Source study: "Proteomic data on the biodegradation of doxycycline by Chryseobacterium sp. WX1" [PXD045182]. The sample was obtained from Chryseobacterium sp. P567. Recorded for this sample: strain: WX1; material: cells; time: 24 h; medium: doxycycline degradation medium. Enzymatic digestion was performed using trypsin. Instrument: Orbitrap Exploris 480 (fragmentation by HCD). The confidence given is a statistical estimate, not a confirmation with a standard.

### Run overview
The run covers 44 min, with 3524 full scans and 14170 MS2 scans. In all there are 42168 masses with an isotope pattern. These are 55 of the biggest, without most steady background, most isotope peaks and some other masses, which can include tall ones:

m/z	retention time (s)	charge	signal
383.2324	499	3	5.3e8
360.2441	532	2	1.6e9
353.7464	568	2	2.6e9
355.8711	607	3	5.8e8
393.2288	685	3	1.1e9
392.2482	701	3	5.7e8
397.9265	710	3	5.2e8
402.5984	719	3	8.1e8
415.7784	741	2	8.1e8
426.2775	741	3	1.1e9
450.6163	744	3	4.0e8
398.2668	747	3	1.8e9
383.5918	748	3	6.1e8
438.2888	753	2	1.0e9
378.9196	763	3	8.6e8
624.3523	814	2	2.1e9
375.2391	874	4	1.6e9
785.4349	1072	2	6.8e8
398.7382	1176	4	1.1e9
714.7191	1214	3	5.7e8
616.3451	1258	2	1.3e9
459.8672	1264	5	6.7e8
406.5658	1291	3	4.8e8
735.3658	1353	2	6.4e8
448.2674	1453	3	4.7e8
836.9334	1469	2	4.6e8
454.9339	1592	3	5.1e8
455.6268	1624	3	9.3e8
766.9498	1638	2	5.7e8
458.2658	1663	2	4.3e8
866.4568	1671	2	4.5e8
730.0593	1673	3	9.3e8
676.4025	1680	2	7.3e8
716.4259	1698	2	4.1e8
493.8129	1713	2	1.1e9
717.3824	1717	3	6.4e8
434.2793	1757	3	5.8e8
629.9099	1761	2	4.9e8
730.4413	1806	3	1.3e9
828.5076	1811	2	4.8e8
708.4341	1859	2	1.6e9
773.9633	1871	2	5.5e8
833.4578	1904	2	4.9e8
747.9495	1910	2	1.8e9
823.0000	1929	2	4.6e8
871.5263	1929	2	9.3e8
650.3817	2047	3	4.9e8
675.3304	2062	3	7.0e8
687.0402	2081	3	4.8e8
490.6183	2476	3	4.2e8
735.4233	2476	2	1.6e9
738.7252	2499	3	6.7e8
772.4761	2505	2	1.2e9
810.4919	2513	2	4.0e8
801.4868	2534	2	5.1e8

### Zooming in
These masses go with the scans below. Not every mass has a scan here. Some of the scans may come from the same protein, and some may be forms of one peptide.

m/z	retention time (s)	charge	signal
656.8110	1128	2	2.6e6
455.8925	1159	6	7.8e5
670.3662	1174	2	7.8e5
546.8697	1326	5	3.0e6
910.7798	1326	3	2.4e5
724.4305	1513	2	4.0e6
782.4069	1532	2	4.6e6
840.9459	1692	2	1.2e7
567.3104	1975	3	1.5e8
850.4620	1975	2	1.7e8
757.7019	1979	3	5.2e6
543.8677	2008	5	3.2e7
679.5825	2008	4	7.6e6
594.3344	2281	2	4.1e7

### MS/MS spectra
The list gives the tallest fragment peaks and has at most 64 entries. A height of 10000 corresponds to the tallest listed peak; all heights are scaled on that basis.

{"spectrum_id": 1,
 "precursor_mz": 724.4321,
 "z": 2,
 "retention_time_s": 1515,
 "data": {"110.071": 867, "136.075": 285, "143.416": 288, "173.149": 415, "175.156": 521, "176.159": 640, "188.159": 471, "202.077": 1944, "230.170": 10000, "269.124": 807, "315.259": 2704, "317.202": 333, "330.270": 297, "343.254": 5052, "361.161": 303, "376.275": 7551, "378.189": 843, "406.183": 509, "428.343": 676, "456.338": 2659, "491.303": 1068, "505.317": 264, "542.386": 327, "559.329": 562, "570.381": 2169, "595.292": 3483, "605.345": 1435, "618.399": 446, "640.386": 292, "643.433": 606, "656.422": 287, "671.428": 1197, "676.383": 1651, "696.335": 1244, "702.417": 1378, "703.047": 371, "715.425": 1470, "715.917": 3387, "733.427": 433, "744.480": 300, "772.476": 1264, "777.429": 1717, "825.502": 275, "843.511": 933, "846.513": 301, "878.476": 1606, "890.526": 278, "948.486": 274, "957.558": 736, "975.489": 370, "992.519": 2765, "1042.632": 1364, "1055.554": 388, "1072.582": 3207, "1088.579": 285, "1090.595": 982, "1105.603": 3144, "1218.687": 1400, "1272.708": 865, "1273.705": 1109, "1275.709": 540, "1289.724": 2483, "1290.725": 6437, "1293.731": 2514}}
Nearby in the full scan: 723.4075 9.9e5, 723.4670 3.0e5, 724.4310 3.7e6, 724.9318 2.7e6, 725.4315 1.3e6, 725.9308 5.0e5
Explained peaks:
376.275  y1
491.303  y2
605.345  y3
676.383  y4
777.429  y5
878.476  y6
992.519  y7
1105.603  y8
343.254  b1
456.338  b2
570.381  b3
671.428  b4
772.476  b5
843.511  b6
957.558  b7
1072.582  b8
975.489  y7-NH3
1088.579  y8-NH3
825.502  b6-H2O
1055.554  b8-NH3
315.259  a1
428.343  a2
542.386  a3
643.433  a4
744.480  a5
715.425  prec-H2O^2
715.917  prec-NH3^2
230.170  whole tag
Candidate: [+229.1629]-LLNTTANDK[+229.1629] (confidence 0.99)

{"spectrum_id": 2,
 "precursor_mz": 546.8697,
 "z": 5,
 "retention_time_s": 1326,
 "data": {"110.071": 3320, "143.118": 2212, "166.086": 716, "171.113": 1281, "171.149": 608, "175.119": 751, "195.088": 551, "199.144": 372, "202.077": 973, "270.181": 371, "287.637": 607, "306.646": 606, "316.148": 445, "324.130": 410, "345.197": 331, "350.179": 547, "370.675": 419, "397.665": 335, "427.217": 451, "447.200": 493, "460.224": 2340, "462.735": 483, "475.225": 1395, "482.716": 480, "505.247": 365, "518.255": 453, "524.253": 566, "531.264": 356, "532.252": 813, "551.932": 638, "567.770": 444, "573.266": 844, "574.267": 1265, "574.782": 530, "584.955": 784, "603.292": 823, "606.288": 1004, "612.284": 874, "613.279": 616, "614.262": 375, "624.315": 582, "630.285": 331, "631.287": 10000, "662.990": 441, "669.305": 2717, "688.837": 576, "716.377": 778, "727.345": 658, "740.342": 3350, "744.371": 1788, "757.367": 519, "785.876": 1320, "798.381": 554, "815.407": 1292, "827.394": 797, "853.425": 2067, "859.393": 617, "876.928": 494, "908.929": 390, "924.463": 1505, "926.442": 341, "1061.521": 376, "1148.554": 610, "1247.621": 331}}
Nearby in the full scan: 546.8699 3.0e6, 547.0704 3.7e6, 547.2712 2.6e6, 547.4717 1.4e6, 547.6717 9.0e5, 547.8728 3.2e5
Explained peaks:
175.119  y1
475.225  y4
612.284  y5
306.646  y5^2
669.305  y6
740.342  y7
370.675  y7^2
853.425  y8
427.217  y8^2
924.463  y9
462.735  y9^2
1061.521  y10
531.264  y10^2
1148.554  y11
574.782  y11^2
1247.621  y12
624.315  y12^2
688.837  y13^2
757.367  y14^2
505.247  y14^3
785.876  y15^2
524.253  y15^3
859.393  y16^2
573.266  y16^3
908.929  y17^2
606.288  y17^3
662.990  y19^3
345.197  b1
460.224  b2
574.267  b3
631.287  b4
744.371  b5
815.407  b6
827.394  y16-CH4SO^2
876.928  y17-CH4SO^2
613.279  b4-H2O
614.262  b4-NH3
727.345  b5-NH3
798.381  b6-NH3
603.292  a4
716.377  a5
143.118  int. GL-CO
171.113  int. GL
171.149  int. VV-CO
195.088  int. GH
199.144  int. VV
270.181  int. AVV
316.148  int. EVS
324.130  int. GHE
110.071  Imm-H
Candidate: [+229.1629]-DDNGLAVVM[+15.9949]GHEVSHALAGHGNER (confidence 0.99)

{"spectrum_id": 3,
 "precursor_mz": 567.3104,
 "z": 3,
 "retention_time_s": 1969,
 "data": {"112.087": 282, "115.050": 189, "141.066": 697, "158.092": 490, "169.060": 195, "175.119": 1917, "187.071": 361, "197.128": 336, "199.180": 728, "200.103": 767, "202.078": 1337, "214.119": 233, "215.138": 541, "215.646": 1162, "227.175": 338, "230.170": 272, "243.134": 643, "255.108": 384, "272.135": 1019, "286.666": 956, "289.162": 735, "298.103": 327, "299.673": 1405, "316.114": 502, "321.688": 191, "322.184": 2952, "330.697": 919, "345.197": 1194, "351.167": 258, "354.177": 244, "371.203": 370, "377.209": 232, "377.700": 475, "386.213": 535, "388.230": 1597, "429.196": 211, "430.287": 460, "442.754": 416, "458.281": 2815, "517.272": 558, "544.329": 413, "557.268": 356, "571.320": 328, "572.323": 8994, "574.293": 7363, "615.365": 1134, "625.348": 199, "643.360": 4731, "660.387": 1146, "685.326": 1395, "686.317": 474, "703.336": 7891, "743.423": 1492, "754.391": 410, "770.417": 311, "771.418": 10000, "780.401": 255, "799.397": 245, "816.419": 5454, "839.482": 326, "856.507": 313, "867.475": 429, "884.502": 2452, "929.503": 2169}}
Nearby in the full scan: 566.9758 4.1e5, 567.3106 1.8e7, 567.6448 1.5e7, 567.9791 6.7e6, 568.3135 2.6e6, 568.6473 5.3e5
Explained peaks:
175.119  y1
289.162  y2
388.230  y3
517.272  y4
574.293  y5
703.336  y6
816.419  y7
929.503  y8
345.197  b1
458.281  b2
572.323  b3
643.360  b4
771.418  b5
884.502  b6
158.092  y1-NH3
272.135  y2-NH3
371.203  y3-NH3
557.268  y5-NH3
685.326  y6-H2O
799.397  y7-NH3
625.348  b4-H2O
754.391  b5-NH3
867.475  b6-NH3
430.287  a2
544.329  a3
615.365  a4
743.423  a5
856.507  a6
169.060  int. EG-H2O
187.071  int. EG
199.180  int. LL-CO
200.103  int. AQ
214.119  int. VN
215.138  int. LE-CO
227.175  int. LL
243.134  int. LE
298.103  int. EGE-H2O
316.114  int. EGE
429.196  int. LEGE
112.087  Imm-R-NH3
230.170  whole tag
Candidate: [+229.1629]-DINAQLLEGEVNR (confidence 0.99)

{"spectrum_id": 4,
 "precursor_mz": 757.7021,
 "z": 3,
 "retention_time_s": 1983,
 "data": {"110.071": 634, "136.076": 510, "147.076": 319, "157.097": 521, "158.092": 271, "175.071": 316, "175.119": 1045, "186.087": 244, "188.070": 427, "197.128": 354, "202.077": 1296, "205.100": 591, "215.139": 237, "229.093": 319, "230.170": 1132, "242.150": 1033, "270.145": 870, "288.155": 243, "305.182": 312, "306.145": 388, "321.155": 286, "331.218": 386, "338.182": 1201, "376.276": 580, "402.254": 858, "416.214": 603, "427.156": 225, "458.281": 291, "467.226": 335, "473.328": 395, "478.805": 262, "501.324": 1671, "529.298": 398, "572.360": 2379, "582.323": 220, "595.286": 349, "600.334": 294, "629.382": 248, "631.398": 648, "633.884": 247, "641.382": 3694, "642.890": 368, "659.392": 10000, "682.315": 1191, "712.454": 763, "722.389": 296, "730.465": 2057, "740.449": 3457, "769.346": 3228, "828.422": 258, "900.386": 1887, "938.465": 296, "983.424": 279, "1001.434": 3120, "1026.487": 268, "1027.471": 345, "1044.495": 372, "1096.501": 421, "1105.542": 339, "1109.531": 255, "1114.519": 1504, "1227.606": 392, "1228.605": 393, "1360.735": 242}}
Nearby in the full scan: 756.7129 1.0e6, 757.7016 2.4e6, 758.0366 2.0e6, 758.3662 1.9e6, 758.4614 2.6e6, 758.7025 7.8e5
Explained peaks:
175.119  y1
338.182  y2
467.226  y3
595.286  y4
682.315  y5
769.346  y6
900.386  y7
1001.434  y8
1114.519  y9
1227.606  y10
175.071  b2
288.155  b3
416.214  b4
529.298  b5
600.334  b6
828.422  b8
1044.495  b10
158.092  y1-NH3
321.155  y2-NH3
983.424  y8-H2O
1096.501  y9-H2O
270.145  b3-H2O
582.323  b6-H2O
1026.487  b10-H2O
1027.471  b10-NH3
147.076  a2
136.076  Imm-Y
1228.605  y10 isotope
Candidate: SSLQLANNSEILTMSSQEYR (confidence 0.99)

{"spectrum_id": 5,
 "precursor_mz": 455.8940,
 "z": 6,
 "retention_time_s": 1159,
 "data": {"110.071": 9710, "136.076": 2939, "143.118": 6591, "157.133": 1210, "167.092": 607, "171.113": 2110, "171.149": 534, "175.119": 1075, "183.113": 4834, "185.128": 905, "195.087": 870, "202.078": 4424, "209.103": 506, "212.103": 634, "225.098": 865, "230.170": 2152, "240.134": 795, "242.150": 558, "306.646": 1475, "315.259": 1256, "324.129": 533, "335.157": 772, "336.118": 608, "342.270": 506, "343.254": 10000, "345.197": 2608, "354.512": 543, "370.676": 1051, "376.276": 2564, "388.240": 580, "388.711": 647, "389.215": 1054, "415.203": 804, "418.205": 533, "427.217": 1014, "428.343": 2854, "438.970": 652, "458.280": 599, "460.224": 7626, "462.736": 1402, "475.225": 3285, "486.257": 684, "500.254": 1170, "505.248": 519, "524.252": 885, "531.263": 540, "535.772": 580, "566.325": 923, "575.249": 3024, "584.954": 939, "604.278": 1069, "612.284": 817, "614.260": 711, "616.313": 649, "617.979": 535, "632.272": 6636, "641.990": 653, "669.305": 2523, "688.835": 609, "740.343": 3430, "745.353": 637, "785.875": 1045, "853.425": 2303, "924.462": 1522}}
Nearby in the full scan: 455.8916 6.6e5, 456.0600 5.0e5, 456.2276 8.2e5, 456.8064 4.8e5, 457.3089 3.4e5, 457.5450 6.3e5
The same neutral mass as scan 2, in a different charge state, but 3 min earlier. The peaks in common include that scan's y8^2, y9, y9^2, y10^2, y13^2, y14^3, y15^2 and y15^3.
Explained peaks:
175.119  y1
418.205  y3
475.225  y4
612.284  y5
306.646  y5^2
669.305  y6
335.157  y6^2
740.343  y7
370.676  y7^2
853.425  y8
427.217  y8^2
924.462  y9
462.736  y9^2
531.263  y10^2
354.512  y10^3
688.835  y13^2
505.248  y14^3
785.875  y15^2
524.252  y15^3
345.197  b1
460.224  b2
614.260  b4-NH3
242.150  int. GLA
324.129  int. GHE
110.071  Imm-H
230.170  whole tag
Candidate: [+229.1629]-DDNGLAVVM[+15.9949]GHEVSHALAGHGNER (confidence 0.99)

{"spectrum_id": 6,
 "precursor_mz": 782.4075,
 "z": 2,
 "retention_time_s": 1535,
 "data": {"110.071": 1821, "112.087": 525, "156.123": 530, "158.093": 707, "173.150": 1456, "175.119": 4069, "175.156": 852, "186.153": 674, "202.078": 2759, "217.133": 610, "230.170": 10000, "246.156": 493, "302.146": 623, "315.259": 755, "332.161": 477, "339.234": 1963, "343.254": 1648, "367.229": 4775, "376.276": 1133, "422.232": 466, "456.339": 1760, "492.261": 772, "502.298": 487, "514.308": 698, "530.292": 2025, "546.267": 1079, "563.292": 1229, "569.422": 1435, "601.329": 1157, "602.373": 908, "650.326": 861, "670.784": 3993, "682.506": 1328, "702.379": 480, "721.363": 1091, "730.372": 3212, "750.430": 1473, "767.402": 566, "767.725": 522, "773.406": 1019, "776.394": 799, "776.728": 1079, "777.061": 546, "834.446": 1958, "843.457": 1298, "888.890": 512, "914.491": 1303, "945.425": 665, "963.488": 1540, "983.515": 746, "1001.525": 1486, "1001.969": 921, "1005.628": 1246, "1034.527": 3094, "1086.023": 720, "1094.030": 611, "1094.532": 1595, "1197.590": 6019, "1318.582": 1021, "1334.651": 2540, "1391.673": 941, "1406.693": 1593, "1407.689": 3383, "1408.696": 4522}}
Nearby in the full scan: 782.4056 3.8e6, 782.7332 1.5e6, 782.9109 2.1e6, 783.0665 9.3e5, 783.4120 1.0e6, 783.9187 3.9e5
Explained peaks:
175.119  y1
563.292  y5
650.326  y6
721.363  y7
834.446  y8
963.488  y9
1034.527  y10
1197.590  y11
367.229  b1
530.292  b2
601.329  b3
730.372  b4
843.457  b5
914.491  b6
1001.525  b7
158.093  y1-NH3
302.146  y3-NH3
546.267  y5-NH3
983.515  b7-H2O
492.261  b7-H2O^2
339.234  a1
502.298  a2
702.379  a4
773.406  prec-H2O^2
332.161  int. SPF
110.071  Imm-H
112.087  Imm-R-NH3
230.170  whole tag
Candidate: [+229.1629]-HYAEIASPFSGR (confidence 0.99)

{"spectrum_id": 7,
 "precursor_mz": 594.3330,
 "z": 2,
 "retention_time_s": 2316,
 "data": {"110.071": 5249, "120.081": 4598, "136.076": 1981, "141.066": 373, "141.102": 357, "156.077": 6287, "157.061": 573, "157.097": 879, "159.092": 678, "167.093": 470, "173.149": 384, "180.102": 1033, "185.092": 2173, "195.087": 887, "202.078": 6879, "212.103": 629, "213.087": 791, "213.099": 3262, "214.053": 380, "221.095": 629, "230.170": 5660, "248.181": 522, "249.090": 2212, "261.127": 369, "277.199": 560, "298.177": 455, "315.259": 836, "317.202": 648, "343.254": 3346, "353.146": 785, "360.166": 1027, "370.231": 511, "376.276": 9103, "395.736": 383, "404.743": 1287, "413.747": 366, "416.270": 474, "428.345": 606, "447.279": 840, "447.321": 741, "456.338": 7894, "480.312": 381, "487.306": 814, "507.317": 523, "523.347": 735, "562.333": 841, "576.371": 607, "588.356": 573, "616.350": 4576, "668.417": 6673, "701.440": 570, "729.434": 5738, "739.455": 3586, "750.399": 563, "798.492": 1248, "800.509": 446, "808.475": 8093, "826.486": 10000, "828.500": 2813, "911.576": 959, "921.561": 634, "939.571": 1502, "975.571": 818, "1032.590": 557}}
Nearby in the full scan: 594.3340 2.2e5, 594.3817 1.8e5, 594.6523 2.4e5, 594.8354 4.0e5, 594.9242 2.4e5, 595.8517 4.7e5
Explained peaks:
156.077  y1
213.099  y2
360.166  y3
317.202  b1
416.270  b2
487.306  b3
616.350  b4
729.434  b5
828.500  b6
975.571  b7
1032.590  b8
195.087  y2-H2O
588.356  a4
701.440  a5
800.509  a6
110.071  Imm-H
120.081  Imm-F
230.170  whole tag
Candidate: [+229.1629]-SVAELVFGH (confidence 0.99)

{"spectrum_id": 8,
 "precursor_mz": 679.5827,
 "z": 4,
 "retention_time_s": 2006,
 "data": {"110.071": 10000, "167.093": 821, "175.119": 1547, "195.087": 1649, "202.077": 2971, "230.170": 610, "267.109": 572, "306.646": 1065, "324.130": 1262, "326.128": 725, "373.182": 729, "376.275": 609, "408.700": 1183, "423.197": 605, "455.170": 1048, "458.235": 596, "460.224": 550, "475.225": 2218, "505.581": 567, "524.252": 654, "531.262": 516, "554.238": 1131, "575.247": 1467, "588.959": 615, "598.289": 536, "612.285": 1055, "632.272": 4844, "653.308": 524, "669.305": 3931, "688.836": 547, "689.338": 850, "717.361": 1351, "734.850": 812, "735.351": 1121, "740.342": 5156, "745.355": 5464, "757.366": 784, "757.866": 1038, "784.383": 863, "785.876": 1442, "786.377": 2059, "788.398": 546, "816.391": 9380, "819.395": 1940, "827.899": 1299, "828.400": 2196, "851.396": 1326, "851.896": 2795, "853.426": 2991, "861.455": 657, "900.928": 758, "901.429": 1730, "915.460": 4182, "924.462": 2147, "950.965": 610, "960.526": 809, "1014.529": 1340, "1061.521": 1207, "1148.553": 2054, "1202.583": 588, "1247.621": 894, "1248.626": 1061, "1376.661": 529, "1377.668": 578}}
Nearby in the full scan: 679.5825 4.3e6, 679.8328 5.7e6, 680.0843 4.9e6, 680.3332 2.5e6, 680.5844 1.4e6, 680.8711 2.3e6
Relative to scan 2, this peptide measures about 15.01 Da lighter. The peaks in common include scan 2's y10, y10^2, y11, y12, y13^2, y14^2, y15^2 and y15^3.
Explained peaks:
175.119  y1
475.225  y4
612.285  y5
306.646  y5^2
669.305  y6
740.342  y7
853.426  y8
924.462  y9
1061.521  y10
531.262  y10^2
1148.553  y11
1247.621  y12
1376.661  y13
688.836  y13^2
757.366  y14^2
785.876  y15^2
524.252  y15^3
851.396  y16^2
900.928  y17^2
460.224  b2
575.247  b3
632.272  b4
745.355  b5
816.391  b6
915.460  b7
1014.529  b8
1202.583  b10
734.850  b12^2
784.383  b13^2
827.899  b14^2
717.361  a5
788.398  a6
167.093  int. GH-CO
195.087  int. GH
267.109  int. HE
324.130  int. GHE
326.128  int. MGH
423.197  int. GHEV
455.170  int. MGHE
110.071  Imm-H
230.170  whole tag
689.338  y13^2 isotope
735.351  b12^2 isotope
757.866  y14^2 isotope
786.377  y15^2 isotope
828.400  b14^2 isotope
1248.626  y12 isotope
1377.668  y13 isotope
Candidate: [+229.1629]-DDN[+0.9840]GLAVVMGHEVSHALAGHGNER (confidence 0.99)

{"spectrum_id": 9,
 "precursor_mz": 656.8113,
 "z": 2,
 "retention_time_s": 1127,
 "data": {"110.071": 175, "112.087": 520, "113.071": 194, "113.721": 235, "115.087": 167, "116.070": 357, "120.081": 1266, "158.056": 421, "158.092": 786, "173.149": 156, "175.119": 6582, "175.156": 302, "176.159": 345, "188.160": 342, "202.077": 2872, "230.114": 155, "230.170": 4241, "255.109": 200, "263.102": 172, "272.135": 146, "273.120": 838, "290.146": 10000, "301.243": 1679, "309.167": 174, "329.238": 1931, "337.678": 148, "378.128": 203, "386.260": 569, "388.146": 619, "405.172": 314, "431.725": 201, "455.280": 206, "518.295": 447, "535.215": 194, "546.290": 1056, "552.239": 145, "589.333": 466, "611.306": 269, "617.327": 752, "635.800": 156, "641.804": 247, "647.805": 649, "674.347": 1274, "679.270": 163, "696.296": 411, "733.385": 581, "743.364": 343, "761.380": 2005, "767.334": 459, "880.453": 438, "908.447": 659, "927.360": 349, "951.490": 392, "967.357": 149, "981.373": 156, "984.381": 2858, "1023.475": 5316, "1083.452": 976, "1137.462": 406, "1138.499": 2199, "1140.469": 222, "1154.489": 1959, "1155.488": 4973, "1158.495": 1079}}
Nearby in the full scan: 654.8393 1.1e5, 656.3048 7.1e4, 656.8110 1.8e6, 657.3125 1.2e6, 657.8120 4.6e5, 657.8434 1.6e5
Explained peaks:
175.119  y1
290.146  y2
405.172  y3
552.239  y4
696.296  y6
767.334  y7
927.360  y8
984.381  y9
329.238  b1
386.260  b2
546.290  b3
617.327  b4
674.347  b5
761.380  b6
908.447  b7
1023.475  b8
1138.499  b9
158.092  y1-NH3
272.135  y2-H2O
273.120  y2-NH3
388.146  y3-NH3
535.215  y4-NH3
679.270  y6-NH3
967.357  y9-NH3
743.364  b6-H2O
301.243  a1
518.295  a3
589.333  a4
733.385  a6
880.453  a7
647.805  prec-H2O^2
263.102  int. FD
378.128  int. FDD
112.087  Imm-R-NH3
120.081  Imm-F
230.170  whole tag
Candidate: [+229.1629]-VGC[+57.0215]AGSFDDR (confidence 0.99)

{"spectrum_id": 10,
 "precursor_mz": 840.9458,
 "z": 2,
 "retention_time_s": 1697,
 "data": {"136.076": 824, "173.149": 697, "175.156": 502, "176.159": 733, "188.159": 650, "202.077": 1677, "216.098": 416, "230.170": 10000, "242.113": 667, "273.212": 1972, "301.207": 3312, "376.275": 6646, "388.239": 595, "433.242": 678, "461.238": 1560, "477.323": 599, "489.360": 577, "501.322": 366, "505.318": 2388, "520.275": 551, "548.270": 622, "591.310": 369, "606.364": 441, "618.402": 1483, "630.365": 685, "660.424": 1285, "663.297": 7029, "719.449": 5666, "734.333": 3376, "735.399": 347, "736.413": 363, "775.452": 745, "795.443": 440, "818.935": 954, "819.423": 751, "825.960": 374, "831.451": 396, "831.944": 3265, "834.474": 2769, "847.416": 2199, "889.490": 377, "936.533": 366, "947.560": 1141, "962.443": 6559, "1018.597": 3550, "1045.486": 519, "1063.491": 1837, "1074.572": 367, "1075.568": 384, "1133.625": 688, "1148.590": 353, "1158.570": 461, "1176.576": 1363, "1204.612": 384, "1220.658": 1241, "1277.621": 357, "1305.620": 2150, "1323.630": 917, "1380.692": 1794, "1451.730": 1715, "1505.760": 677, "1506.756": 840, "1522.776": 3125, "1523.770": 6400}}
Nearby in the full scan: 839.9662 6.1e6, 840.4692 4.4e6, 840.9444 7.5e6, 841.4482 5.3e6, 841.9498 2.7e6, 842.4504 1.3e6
Explained peaks:
376.275  y1
505.318  y2
618.402  y3
719.449  y4
834.474  y5
947.560  y6
1018.597  y7
1133.625  y8
1220.658  y9
1380.692  y10
301.207  b1
461.238  b2
548.270  b3
663.297  b4
734.333  b5
847.416  b6
962.443  b7
1063.491  b8
1176.576  b9
1305.620  b10
1045.486  b8-H2O
1158.570  b9-H2O
273.212  a1
433.242  a2
520.275  a3
819.423  a6
1277.621  a10
831.944  prec-H2O^2
230.170  whole tag
Candidate: [+229.1629]-AC[+57.0215]SDAIDTLEK[+229.1629] (confidence 0.99)

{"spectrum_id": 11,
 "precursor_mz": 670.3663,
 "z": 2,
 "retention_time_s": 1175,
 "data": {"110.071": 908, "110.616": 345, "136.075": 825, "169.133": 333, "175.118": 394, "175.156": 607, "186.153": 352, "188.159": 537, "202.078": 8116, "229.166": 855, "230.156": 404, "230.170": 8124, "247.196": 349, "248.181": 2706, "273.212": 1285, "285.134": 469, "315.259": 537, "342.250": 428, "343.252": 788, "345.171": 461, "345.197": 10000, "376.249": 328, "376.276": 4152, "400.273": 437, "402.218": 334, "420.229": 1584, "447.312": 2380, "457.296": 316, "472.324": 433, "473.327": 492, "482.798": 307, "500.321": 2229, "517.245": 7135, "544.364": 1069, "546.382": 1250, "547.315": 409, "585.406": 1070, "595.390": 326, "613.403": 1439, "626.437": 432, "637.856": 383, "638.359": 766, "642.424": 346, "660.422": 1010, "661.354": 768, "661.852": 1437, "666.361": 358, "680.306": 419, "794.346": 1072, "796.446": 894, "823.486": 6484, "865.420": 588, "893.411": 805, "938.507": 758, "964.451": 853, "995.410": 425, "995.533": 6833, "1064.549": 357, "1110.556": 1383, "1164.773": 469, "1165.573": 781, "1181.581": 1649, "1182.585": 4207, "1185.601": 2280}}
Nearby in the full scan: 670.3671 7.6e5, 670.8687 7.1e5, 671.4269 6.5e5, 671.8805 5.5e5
Explained peaks:
376.276  y1
447.312  y2
546.382  y3
660.422  y4
823.486  y5
938.507  y6
995.533  y7
345.197  b1
402.218  b2
517.245  b3
680.306  b4
794.346  b5
893.411  b6
964.451  b7
865.420  a6
661.354  prec-H2O^2
661.852  prec-NH3^2
136.075  Imm-Y
230.170  whole tag
Candidate: [+229.1629]-N[+0.9840]GN[+0.9840]YNVAK[+229.1629] (confidence 0.99)

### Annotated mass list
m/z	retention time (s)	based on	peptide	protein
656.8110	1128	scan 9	[+229.1629]-VGC[+57.0215]AGSFDDR	(Fe-S)-binding protein (A0A1Z3W5K4)
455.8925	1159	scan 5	[+229.1629]-DDNGLAVVM[+15.9949]GHEVSHALAGHGNER	M48 family peptidase (A0A411DP76)
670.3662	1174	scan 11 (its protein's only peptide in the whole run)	[+229.1629]-N[+0.9840]GN[+0.9840]YNVAK[+229.1629]	Outer membrane lipoprotein carrier protein LolA (A0A411DNT0) (rests on one peptide)
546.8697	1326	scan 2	[+229.1629]-DDNGLAVVM[+15.9949]GHEVSHALAGHGNER	M48 family peptidase (A0A411DP76)
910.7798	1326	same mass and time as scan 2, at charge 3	[+229.1629]-DDNGLAVVM[+15.9949]GHEVSHALAGHGNER	M48 family peptidase (A0A411DP76)
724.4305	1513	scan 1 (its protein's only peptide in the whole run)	[+229.1629]-LLNTTANDK[+229.1629]	1,4-alpha-glucan branching protein (A0A0N0ZUE2) (rests on one peptide)
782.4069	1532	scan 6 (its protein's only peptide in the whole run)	[+229.1629]-HYAEIASPFSGR	Efflux RND transporter periplasmic adaptor subunit (A0AAD1DUX8) (rests on one peptide)
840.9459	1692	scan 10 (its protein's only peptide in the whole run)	[+229.1629]-AC[+57.0215]SDAIDTLEK[+229.1629]	a variant or close relative of FAD-binding oxidoreductase (A0AAD1DXK2) (rests on one peptide)
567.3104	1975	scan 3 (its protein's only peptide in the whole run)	[+229.1629]-DINAQLLEGEVNR	Gamma carbonic anhydrase family protein (A0A1Z3W4E7) (rests on one peptide)
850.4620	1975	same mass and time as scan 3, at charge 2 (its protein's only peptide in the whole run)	[+229.1629]-DINAQLLEGEVNR	Gamma carbonic anhydrase family protein (A0A1Z3W4E7) (rests on one peptide)
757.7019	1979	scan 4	SSLQLANNSEILTMSSQEYR	M48 family peptidase (A0A411DP76)
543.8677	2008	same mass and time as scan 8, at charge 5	[+229.1629]-DDN[+0.9840]GLAVVMGHEVSHALAGHGNER	M48 family peptidase (A0A411DP76)
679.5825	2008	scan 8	[+229.1629]-DDN[+0.9840]GLAVVMGHEVSHALAGHGNER	M48 family peptidase (A0A411DP76)
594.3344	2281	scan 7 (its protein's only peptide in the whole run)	[+229.1629]-SVAELVFGH	3-phosphoglycerate dehydrogenase (A0A411DT63) (rests on one peptide)

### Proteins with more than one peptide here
- Scans 2, 4, 5 and 8: 2 peptides of M48 family peptidase (EU348_13420, A0A411DP76, Chryseobacterium indologenes). These scans cover residues 28-47 and 126-149 of its 268 residues.